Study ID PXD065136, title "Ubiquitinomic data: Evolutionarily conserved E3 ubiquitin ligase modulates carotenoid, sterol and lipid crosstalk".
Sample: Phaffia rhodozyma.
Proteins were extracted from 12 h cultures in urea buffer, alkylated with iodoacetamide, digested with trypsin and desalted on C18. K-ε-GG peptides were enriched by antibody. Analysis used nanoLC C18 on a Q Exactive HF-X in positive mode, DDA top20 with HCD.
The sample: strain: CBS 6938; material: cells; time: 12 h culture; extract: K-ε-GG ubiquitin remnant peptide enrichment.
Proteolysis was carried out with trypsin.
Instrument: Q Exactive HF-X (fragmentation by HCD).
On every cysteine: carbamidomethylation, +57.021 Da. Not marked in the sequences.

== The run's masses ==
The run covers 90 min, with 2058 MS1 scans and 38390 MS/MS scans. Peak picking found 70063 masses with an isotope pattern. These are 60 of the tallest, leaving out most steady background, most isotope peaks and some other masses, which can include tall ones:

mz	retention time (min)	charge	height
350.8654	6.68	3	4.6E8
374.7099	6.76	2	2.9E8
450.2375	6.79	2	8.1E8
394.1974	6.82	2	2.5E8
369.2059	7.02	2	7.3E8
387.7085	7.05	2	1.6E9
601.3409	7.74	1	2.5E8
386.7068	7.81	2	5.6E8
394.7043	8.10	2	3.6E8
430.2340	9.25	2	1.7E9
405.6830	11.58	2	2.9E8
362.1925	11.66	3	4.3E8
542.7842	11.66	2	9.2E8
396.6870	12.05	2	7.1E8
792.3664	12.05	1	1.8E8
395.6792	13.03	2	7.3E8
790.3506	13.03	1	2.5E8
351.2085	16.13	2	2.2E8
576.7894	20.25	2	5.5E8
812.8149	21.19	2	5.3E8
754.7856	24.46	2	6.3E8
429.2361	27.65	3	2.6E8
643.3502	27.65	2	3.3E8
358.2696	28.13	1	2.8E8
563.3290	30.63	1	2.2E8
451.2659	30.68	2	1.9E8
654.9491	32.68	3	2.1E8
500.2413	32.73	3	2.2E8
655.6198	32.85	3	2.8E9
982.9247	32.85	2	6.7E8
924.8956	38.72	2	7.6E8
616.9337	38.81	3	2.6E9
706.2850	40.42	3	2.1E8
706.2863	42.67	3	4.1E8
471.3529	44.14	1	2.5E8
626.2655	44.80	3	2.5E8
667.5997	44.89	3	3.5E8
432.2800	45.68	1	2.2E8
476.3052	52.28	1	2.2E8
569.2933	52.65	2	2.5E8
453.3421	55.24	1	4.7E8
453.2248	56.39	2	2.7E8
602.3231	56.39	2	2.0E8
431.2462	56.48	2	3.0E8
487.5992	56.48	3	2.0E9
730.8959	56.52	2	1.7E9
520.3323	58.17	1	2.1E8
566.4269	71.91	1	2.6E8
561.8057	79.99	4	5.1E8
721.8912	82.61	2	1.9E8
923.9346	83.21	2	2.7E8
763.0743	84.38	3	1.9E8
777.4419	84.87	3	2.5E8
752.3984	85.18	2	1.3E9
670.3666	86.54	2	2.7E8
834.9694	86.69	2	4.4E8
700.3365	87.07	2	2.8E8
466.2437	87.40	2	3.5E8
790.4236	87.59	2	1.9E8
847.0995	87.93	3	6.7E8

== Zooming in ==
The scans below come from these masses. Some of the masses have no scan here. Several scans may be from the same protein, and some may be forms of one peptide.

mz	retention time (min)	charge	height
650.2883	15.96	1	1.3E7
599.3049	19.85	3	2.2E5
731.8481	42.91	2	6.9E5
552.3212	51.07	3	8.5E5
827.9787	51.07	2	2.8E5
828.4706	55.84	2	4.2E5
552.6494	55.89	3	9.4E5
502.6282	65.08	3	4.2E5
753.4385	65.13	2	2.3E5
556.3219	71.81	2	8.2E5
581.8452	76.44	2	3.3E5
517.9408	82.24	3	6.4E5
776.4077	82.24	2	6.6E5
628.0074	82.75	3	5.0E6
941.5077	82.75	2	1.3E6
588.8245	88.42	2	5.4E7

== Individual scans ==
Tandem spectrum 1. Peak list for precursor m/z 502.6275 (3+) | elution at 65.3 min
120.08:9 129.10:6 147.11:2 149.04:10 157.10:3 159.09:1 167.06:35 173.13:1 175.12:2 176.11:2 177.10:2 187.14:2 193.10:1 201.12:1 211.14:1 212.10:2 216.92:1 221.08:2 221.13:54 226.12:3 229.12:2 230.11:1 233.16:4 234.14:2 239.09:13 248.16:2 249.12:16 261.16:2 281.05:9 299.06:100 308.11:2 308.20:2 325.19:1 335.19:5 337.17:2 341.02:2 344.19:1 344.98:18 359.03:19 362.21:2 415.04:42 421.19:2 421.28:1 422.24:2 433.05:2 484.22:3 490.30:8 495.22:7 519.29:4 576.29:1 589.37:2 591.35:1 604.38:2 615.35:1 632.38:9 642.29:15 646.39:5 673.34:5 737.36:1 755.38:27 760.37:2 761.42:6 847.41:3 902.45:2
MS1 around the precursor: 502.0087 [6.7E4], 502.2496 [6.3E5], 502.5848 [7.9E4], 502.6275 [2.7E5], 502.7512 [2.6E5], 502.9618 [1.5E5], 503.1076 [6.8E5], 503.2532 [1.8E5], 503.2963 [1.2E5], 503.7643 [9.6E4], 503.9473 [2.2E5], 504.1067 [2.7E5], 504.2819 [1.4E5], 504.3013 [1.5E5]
ID: LPNPPLLDGVK[+114.0429]TK 90%
Interpreted peaks: 129.10 [y1-H2O] | 147.11 [y1] | 211.14 [b2] | 248.16 [y2] | 325.19 [b3] | 422.24 [b4] | 490.30 [y3] | 519.29 [b5] | 589.37 [y4] | 591.35 [y10^2] | 604.38 [a6] | 615.35 [b6-NH3] | 632.38 [b6] | 646.39 [y5] | 761.42 [y6]
Likely co-fragmented peptide: TFLFCTSK/2 at m/z 502.25, with 234.14 [y2] | 249.12 [b2] | 335.19 [y3] | 362.21 [b3] | 495.22 [y4] | 642.29 [y5] | 755.38 [y6] | 902.45 [y7]

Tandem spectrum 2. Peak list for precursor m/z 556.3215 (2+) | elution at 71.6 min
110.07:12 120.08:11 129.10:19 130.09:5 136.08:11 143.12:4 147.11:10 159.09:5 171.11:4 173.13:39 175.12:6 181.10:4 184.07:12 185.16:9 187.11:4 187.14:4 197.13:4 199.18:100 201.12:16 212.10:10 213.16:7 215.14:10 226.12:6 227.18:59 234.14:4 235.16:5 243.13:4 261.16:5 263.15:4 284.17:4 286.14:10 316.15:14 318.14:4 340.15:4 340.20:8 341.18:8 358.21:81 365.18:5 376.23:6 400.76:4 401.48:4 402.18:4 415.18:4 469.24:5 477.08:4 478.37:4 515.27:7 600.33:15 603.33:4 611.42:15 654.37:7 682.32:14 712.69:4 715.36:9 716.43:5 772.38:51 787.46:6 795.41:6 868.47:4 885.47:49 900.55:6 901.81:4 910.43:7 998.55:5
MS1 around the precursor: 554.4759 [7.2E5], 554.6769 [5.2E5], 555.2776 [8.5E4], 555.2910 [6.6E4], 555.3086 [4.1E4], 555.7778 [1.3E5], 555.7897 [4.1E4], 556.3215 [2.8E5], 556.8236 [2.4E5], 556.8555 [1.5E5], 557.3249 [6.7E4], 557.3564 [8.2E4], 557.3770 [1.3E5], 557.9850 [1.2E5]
ID: LLIGDLEPNK 99%
Interpreted peaks: 129.10 [y1-H2O] | 130.09 [y1-NH3] | 143.12 [IG-CO internal] | 147.11 [y1] | 171.11 [IG internal] | 199.18 [a2] | 212.10 [PN internal] | 215.14 [LE-CO internal] | 227.18 [b2] | 243.13 [LE internal] | 261.16 [y2] | 286.14 [IGD internal] | 340.20 [y3-H2O] | 341.18 [y3-NH3] | 358.21 [y3] | 415.18 [GDLE internal] | 469.24 [y4-H2O] | 600.33 [y5] | 715.36 [y6] | 772.38 [y7] | 885.47 [y8] | 998.55 [y9]

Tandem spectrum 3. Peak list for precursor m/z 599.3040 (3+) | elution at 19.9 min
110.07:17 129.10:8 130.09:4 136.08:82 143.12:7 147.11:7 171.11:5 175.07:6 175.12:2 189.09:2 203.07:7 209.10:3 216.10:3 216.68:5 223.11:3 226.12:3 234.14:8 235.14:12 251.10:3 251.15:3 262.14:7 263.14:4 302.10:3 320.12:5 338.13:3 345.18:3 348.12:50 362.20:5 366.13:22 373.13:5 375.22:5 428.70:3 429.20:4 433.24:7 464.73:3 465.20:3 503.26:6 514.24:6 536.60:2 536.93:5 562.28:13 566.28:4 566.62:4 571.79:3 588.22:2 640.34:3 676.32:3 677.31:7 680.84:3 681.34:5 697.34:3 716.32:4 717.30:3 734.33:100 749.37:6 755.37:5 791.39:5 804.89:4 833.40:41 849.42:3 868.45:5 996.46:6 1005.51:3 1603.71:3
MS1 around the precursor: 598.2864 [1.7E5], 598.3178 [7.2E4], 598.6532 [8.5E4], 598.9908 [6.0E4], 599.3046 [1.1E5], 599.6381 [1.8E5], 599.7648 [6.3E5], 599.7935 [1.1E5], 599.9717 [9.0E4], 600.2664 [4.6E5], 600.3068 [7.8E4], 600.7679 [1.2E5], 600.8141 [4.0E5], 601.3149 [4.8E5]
ID: VAQHAFHHIDQHLDK 99%
Interpreted peaks: 110.07 [immonium H] | 129.10 [y1-H2O] | 130.09 [y1-NH3] | 143.12 [a2] | 147.11 [y1] | 171.11 [b2] | 262.14 [y2] | 375.22 [y3] | 464.73 [b8^2] | 503.26 [y8^2] | 566.28 [y14^3] | 566.62 [y14^3 M+1] | 571.79 [y9^2] | 640.34 [y5] | 680.84 [y11^2] | 749.37 [y12^2] | 755.37 [y6] | 791.39 [b7] | 804.89 [y13-NH3^2] | 868.45 [y7] | 1005.51 [y8]

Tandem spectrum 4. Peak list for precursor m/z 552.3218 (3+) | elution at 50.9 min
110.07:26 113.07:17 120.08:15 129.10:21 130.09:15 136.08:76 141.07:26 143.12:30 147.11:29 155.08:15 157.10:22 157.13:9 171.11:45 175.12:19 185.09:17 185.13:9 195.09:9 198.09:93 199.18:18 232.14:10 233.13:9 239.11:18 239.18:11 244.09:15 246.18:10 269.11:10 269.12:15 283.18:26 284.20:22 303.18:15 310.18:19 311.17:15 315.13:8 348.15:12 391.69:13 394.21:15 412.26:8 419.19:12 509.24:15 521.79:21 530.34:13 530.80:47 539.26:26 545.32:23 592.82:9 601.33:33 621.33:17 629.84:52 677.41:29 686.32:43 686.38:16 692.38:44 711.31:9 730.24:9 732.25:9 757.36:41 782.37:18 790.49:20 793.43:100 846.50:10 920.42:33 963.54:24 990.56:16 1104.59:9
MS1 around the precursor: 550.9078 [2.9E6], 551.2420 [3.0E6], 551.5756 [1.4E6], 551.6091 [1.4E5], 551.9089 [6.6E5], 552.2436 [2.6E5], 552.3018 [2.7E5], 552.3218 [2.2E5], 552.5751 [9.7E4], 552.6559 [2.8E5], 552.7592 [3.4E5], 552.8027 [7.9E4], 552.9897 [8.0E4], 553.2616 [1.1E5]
ID: VAILGPNGSGK[+114.0429]STLVK 99%
Interpreted peaks: 129.10 [y1-H2O] | 130.09 [y1-NH3] | 143.12 [a2] | 147.11 [y1] | 171.11 [b2] | 246.18 [y2] | 269.12 [GPN internal] | 284.20 [b3] | 592.82 [y11-NH3^2] | 601.33 [y11^2] | 621.33 [y12-NH3^2] | 629.84 [y12^2] | 686.38 [y13^2] | 846.50 [y7] | 990.56 [y9] | 1104.59 [y10]
Likely co-fragmented peptide: SPYAFGSGYR/2 at m/z 552.76, with 175.12 [y1] | 185.09 [b2] | 348.15 [b3] | 419.19 [b4] | 539.26 [y5] | 686.32 [y6] | 757.36 [y7] | 920.42 [y8]

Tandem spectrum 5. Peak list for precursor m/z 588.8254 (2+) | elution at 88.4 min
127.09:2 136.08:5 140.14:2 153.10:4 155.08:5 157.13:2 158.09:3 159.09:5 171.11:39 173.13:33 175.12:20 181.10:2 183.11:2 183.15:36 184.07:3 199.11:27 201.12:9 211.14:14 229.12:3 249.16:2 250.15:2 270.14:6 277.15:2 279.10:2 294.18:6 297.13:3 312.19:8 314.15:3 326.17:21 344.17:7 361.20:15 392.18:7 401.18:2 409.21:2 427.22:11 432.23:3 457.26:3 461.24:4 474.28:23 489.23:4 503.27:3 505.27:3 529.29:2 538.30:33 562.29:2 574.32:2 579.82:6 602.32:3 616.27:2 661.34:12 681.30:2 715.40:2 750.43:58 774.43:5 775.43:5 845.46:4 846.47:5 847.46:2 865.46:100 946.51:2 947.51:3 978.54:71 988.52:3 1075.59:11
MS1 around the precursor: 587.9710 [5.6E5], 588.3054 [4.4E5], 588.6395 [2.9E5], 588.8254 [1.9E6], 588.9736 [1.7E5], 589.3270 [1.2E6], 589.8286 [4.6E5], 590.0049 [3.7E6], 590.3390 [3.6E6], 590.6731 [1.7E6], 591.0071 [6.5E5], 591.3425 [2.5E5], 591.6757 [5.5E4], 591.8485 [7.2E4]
ID: TPLDYLLWR 99%
Interpreted peaks: 136.08 [immonium Y] | 158.09 [y1-NH3] | 159.09 [immonium W] | 171.11 [a2] | 175.12 [y1] | 181.10 [b2-H2O] | 183.15 [PL-CO internal] | 199.11 [b2] | 201.12 [LD-CO internal] | 211.14 [PL internal] | 229.12 [LD internal] | 249.16 [YL-CO internal] | 277.15 [YL internal] | 279.10 [DY internal] | 294.18 [b3-H2O] | 312.19 [b3] | 326.17 [PLD internal] | 344.17 [y2-NH3] | 361.20 [y2] | 392.18 [LDY internal] | 409.21 [b4-H2O] | 427.22 [b4] | 457.26 [y3-NH3] | 474.28 [y3] | 489.23 [PLDY internal] | 505.27 [LDYL internal] | 529.29 [y8-H2O^2] | 538.30 [y8^2] | 579.82 [prec-H2O^2] | 602.32 [PLDYL internal] | 715.40 [PLDYLL internal] | 750.43 [y5] | 865.46 [y6] | 978.54 [y7] | 1075.59 [y8]

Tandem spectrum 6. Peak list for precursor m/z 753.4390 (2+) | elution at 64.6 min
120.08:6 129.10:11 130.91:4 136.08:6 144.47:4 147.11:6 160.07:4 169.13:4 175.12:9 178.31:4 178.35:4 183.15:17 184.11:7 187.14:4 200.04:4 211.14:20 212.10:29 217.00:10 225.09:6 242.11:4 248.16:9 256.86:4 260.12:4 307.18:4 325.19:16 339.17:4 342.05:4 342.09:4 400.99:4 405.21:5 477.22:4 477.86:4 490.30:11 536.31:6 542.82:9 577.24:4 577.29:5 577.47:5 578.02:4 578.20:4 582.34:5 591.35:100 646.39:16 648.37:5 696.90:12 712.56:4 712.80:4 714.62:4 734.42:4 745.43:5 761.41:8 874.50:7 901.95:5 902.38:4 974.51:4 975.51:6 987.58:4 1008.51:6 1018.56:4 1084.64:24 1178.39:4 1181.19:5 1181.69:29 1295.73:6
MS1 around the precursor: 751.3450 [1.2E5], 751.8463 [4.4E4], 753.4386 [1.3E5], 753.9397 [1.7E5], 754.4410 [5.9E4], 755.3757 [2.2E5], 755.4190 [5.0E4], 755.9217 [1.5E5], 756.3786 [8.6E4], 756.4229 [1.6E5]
The same neutral mass as scan 1, at another charge. Recurring here: that scan's b2, b3, y1, y2, y3, y5, y6 and y10^2.
ID: LPNPPLLDGVK[+114.0429]TK 99%
Interpreted peaks: 129.10 [y1-H2O] | 147.11 [y1] | 183.15 [a2] | 184.11 [PN-CO internal] | 211.14 [b2] | 212.10 [PN internal] | 248.16 [y2] | 307.18 [b3-H2O] | 325.19 [b3] | 405.21 [b4-NH3] | 490.30 [y3] | 536.31 [PPLLD internal] | 542.82 [y9^2] | 582.34 [y10-H2O^2] | 591.35 [y10^2] | 646.39 [y5] | 648.37 [y11^2] | 696.90 [y12^2] | 761.41 [y6] | 874.50 [y7] | 987.58 [y8] | 1084.64 [y9] | 1181.69 [y10] | 1295.73 [y11]

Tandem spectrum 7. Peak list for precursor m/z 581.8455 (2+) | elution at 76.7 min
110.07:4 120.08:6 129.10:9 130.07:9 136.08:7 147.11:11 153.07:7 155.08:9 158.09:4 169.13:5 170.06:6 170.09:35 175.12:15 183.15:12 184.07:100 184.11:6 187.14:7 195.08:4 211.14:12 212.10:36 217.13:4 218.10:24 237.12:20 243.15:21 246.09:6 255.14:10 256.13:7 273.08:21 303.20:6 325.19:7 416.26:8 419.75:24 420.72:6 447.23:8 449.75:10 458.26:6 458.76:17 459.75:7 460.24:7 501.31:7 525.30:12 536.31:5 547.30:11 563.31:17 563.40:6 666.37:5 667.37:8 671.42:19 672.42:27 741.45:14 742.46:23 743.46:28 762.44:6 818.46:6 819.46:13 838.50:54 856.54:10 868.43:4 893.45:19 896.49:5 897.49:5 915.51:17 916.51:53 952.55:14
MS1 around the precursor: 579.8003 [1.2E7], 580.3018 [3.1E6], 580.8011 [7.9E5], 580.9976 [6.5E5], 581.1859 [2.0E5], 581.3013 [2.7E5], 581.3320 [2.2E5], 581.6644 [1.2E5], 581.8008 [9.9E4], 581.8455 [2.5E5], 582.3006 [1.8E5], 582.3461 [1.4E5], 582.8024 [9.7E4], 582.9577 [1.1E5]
Against scan 1, the neutral mass is about 343.18 Da lighter. Shared peaks include scan 1's b2, b3 and y1. Shifted by that mass, divided by the ion's charge: scan 1's y5 to 303.20 (y3 here), y10^2 to 419.75 (y8^2 here).
ID: LPNPPLLDGVK 99%
Interpreted peaks: 129.10 [y1-H2O] | 147.11 [y1] | 183.15 [a2] | 211.14 [b2] | 303.20 [y3] | 325.19 [b3] | 419.75 [y8^2] | 525.30 [y10^2] | 741.45 [y7] | 838.50 [y8] | 952.55 [y9]

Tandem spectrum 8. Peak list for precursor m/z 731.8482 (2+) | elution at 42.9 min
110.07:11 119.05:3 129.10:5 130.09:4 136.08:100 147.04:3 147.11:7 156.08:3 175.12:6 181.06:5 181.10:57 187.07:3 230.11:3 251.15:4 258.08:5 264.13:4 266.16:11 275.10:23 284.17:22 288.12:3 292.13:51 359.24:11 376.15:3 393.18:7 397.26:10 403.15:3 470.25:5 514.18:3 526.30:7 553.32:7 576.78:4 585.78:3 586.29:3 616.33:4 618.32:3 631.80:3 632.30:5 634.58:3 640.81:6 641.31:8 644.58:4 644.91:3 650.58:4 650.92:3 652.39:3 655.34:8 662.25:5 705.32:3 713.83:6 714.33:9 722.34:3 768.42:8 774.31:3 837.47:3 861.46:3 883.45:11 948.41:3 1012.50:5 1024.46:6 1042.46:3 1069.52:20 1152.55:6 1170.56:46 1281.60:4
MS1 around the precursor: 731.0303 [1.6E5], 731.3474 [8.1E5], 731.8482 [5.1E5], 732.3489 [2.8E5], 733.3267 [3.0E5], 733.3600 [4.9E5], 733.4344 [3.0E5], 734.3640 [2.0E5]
ID: YQTGEDLEELHK via the M+1 peak 99%
Interpreted peaks: 110.07 [immonium H] | 129.10 [y1-H2O] | 130.09 [y1-NH3] | 136.08 [immonium Y] | 147.11 [y1] | 187.07 [GE internal] | 230.11 [QT internal] | 251.15 [LH internal] | 264.13 [a2] | 266.16 [y2-H2O] | 275.10 [b2-NH3] | 284.17 [y2] | 288.12 [TGE internal] | 292.13 [b2] | 376.15 [b3-NH3] | 393.18 [b3] | 397.26 [y3] | 403.15 [TGED internal] | 526.30 [y4] | 576.78 [y10-H2O^2] | 585.78 [y10^2] | 586.29 [y10^2 M+1] | 640.81 [y11-H2O^2] | 641.31 [y11-NH3^2] | 655.34 [y5] | 722.34 [prec-H2O^2] | 768.42 [y6] | 883.45 [y7] | 1012.50 [y8] | 1069.52 [y9] | 1152.55 [y10-H2O] | 1170.56 [y10] | 1281.60 [y11-NH3]

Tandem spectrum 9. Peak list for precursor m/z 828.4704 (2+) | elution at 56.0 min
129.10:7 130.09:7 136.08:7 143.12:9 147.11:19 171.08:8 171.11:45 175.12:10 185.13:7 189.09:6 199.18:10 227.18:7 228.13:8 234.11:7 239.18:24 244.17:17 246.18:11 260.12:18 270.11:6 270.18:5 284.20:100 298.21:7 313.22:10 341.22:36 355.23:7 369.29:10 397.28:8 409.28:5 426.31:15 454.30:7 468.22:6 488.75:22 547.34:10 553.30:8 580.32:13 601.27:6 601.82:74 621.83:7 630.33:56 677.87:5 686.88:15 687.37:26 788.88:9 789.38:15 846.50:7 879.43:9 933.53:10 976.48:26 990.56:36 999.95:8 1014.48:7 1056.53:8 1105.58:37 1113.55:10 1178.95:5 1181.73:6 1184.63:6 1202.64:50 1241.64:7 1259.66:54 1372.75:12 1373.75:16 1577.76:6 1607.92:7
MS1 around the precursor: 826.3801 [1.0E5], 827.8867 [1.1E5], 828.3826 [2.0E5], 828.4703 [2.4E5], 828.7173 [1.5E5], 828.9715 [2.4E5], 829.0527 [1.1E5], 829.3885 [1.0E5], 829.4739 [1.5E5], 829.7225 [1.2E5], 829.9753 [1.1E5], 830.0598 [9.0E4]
Against scan 4, the neutral mass is about 0.98 Da heavier. Shared peaks include scan 4's b2, b3, y1, y2, y7 and y9. Moved by the same mass, divided by the ion's charge: scan 4's y10 to 1105.58, y11^2 to 601.82, y12^2 to 630.33, y13^2 to 686.88.
ID: VAILGPN[+0.9840]GSGK[+114.0429]STLVK 90%
Interpreted peaks: 129.10 [y1-H2O] | 130.09 [y1-NH3] | 143.12 [a2] | 147.11 [y1] | 171.08 [ST-H2O internal] | 171.11 [b2] | 185.13 [AI internal] | 189.09 [ST internal] | 199.18 [IL-CO internal] | 227.18 [IL internal] | 246.18 [y2] | 270.11 [GPN[+0.9840] internal] | 284.20 [b3] | 298.21 [AIL internal] | 355.23 [AILG internal] | 369.29 [a4] | 397.28 [b4] | 426.31 [a5] | 454.30 [b5] | 547.34 [y5] | 553.30 [y10^2] | 601.82 [y11^2] | 630.33 [y12^2] | 677.87 [y13-H2O^2] | 686.88 [y13^2] | 846.50 [y7] | 933.53 [y8] | 990.56 [y9] | 1105.58 [y10] | 1184.63 [y11-H2O] | 1202.64 [y11] | 1241.64 [y12-H2O] | 1259.66 [y12] | 1372.75 [y13] | 1373.75 [y13 M+1]

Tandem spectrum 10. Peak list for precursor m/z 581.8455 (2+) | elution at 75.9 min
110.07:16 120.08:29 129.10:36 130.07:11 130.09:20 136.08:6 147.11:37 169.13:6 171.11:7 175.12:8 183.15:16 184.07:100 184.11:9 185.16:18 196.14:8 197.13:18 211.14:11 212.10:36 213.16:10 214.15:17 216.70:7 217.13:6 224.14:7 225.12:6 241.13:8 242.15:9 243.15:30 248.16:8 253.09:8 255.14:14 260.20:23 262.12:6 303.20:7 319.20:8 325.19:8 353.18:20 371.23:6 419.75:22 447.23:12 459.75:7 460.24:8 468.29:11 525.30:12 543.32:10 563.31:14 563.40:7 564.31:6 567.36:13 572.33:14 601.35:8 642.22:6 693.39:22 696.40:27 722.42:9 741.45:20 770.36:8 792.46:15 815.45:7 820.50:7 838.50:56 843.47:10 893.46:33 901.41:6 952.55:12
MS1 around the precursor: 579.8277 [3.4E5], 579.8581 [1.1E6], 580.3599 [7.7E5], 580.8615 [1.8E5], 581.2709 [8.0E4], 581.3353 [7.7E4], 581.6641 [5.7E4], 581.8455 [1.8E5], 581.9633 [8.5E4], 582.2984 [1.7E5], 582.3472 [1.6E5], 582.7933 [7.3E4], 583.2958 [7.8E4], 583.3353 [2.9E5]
The same precursor as scan 7. The peaks in common include scan 7's b3, y1, y3, y7, y8, y8^2, y9 and y10^2.
ID: LPNPPLLDGVK 99%
Interpreted peaks: 129.10 [y1-H2O] | 130.09 [y1-NH3] | 147.11 [y1] | 183.15 [a2] | 211.14 [b2] | 303.20 [y3] | 325.19 [b3] | 371.23 [y7^2] | 419.75 [y8^2] | 525.30 [y10^2] | 741.45 [y7] | 820.50 [y8-H2O] | 838.50 [y8] | 952.55 [y9]

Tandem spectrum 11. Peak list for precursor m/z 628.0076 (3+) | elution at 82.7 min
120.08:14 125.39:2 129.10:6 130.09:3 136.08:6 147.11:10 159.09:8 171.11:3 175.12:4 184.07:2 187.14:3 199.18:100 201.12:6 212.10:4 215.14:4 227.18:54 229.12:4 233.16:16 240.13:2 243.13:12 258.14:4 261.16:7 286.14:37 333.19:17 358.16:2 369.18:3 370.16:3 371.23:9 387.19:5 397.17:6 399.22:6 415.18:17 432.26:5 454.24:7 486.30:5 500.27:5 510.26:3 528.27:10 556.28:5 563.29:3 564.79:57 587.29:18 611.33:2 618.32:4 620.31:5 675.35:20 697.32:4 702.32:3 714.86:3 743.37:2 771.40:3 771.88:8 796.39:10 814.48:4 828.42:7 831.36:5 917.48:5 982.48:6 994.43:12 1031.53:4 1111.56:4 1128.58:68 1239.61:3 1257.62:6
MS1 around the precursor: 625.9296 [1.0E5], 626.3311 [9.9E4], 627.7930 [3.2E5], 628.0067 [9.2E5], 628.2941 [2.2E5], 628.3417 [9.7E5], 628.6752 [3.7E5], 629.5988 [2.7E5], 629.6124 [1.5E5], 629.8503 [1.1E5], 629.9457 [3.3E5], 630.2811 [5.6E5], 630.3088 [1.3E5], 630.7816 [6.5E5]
Relative to scan 2, the neutral mass is about 770.37 Da heavier. Recurring here: that scan's b2 and y1. Shifted by that mass: scan 2's y2 to 1031.53 (y8 here), y3 to 1128.58 (y9 here).
ID: LLIGDLEPNK[+114.0429]GGEVWK 99%
Interpreted peaks: 129.10 [y1-H2O] | 130.09 [y1-NH3] | 147.11 [y1] | 159.09 [immonium W] | 171.11 [IG internal] | 199.18 [a2] | 201.12 [DL-CO internal] | 212.10 [PN internal] | 215.14 [LE-CO internal] | 227.18 [b2] | 229.12 [DL internal] | 243.13 [LE internal] | 286.14 [IGD internal] | 333.19 [y2] | 358.16 [DLE internal] | 399.22 [LIGD internal] | 415.18 [GDLE internal] | 432.26 [y3] | 454.24 [PNK[+114.0429] internal] | 556.28 [y9-NH3^2] | 564.79 [y9^2] | 618.32 [y5] | 620.31 [y10-H2O^2] | 675.35 [y6] | 697.32 [PNK[+114.0429]GGE internal] | 743.37 [y12^2] | 771.88 [y13^2] | 828.42 [y14^2] | 917.48 [y7] | 1031.53 [y8] | 1111.56 [y9-NH3] | 1128.58 [y9] | 1239.61 [y10-H2O] | 1257.62 [y10]
Likely co-fragmented peptide: FLYEDPWER/2 at m/z 627.79, with 175.12 [y1] | 261.16 [b2] | 587.29 [y4] | 702.32 [y5] | 831.36 [y6] | 994.43 [y7]

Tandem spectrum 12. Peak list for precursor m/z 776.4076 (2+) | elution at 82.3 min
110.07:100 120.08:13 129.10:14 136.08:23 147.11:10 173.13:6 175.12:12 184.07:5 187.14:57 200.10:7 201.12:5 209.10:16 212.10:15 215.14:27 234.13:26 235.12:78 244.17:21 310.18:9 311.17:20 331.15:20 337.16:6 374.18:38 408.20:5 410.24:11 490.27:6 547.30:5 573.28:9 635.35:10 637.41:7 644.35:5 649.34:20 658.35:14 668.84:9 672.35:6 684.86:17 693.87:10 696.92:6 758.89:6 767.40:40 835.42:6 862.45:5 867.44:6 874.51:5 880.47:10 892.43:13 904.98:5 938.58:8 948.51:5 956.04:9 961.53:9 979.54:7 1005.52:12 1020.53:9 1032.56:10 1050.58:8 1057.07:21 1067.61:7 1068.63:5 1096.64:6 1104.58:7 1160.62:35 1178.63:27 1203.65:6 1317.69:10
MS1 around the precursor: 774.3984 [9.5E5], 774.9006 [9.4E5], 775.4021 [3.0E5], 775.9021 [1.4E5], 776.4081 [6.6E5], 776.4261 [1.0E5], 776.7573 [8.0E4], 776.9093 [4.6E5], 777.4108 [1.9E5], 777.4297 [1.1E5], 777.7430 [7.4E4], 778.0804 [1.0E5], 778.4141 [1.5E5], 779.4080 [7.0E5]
ID: HPNVVIGYVAQHAF 99%
Interpreted peaks: 110.07 [immonium H] | 120.08 [immonium F] | 136.08 [immonium Y] | 200.10 [AQ internal] | 209.10 [HA internal] | 212.10 [PN internal] | 235.12 [b2] | 311.17 [PNV internal] | 331.15 [b3-H2O] | 337.16 [AQH internal] | 374.18 [y3] | 408.20 [AQHA internal] | 410.24 [PNVV internal] | 490.27 [b9^2] | 547.30 [b5] | 573.28 [y5] | 649.34 [b12-H2O^2] | 658.35 [b12^2] | 672.35 [y6] | 684.86 [b13-H2O^2] | 693.87 [b13^2] | 767.40 [prec-H2O^2] | 862.45 [b8-H2O] | 880.47 [b8] | 892.43 [y8] | 961.53 [b9-H2O] | 979.54 [b9] | 1005.52 [y9] | 1032.56 [b10-H2O] | 1050.58 [b10] | 1104.58 [y10] | 1160.62 [b11-H2O] | 1178.63 [b11] | 1203.65 [y11] | 1317.69 [y12]

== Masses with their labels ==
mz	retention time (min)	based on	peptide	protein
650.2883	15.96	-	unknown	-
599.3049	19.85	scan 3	VAQHAFHHIDQHLDK	Elongation factor 3 (A0A0F7SH72)
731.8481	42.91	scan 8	YQTGEDLEELHK via the M+1 peak	Elongation factor 3 (A0A0F7SH72)
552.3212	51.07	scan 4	VAILGPNGSGK[+114.0429]STLVK	Elongation factor 3 (A0A0F7SH72)
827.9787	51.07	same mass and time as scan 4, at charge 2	VAILGPNGSGK[+114.0429]STLVK	Elongation factor 3 (A0A0F7SH72)
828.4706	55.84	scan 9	VAILGPN[+0.9840]GSGK[+114.0429]STLVK	Elongation factor 3 (A0A0F7SH72)
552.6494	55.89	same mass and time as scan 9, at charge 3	VAILGPN[+0.9840]GSGK[+114.0429]STLVK	Elongation factor 3 (A0A0F7SH72)
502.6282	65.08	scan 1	LPNPPLLDGVK[+114.0429]TK	Elongation factor 3 (A0A0F7SH72)
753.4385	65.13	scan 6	LPNPPLLDGVK[+114.0429]TK	Elongation factor 3 (A0A0F7SH72)
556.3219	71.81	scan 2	LLIGDLEPNK	Elongation factor 3 (A0A0F7SH72)
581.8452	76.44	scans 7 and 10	LPNPPLLDGVK	Elongation factor 3 (A0A0F7SH72)
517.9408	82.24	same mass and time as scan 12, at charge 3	HPNVVIGYVAQHAF	Elongation factor 3 (A0A0F7SH72)
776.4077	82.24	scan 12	HPNVVIGYVAQHAF	Elongation factor 3 (A0A0F7SH72)
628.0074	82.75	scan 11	LLIGDLEPNK[+114.0429]GGEVWK	Elongation factor 3 (A0A0F7SH72)
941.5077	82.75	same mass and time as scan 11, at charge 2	LLIGDLEPNK[+114.0429]GGEVWK	Elongation factor 3 (A0A0F7SH72)
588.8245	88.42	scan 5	TPLDYLLWR	Elongation factor 3 (A0A0F7SH72)

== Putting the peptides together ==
- Scans 1, 2, 3, 4, 5, 6, 7, 8, 9, 10, 11 and 12: 9 peptides of Elongation factor 3 (A0A0F7SH72, Phaffia rhodozyma). These scans cover residues 655-667 and 702-777 of its 1040 residues.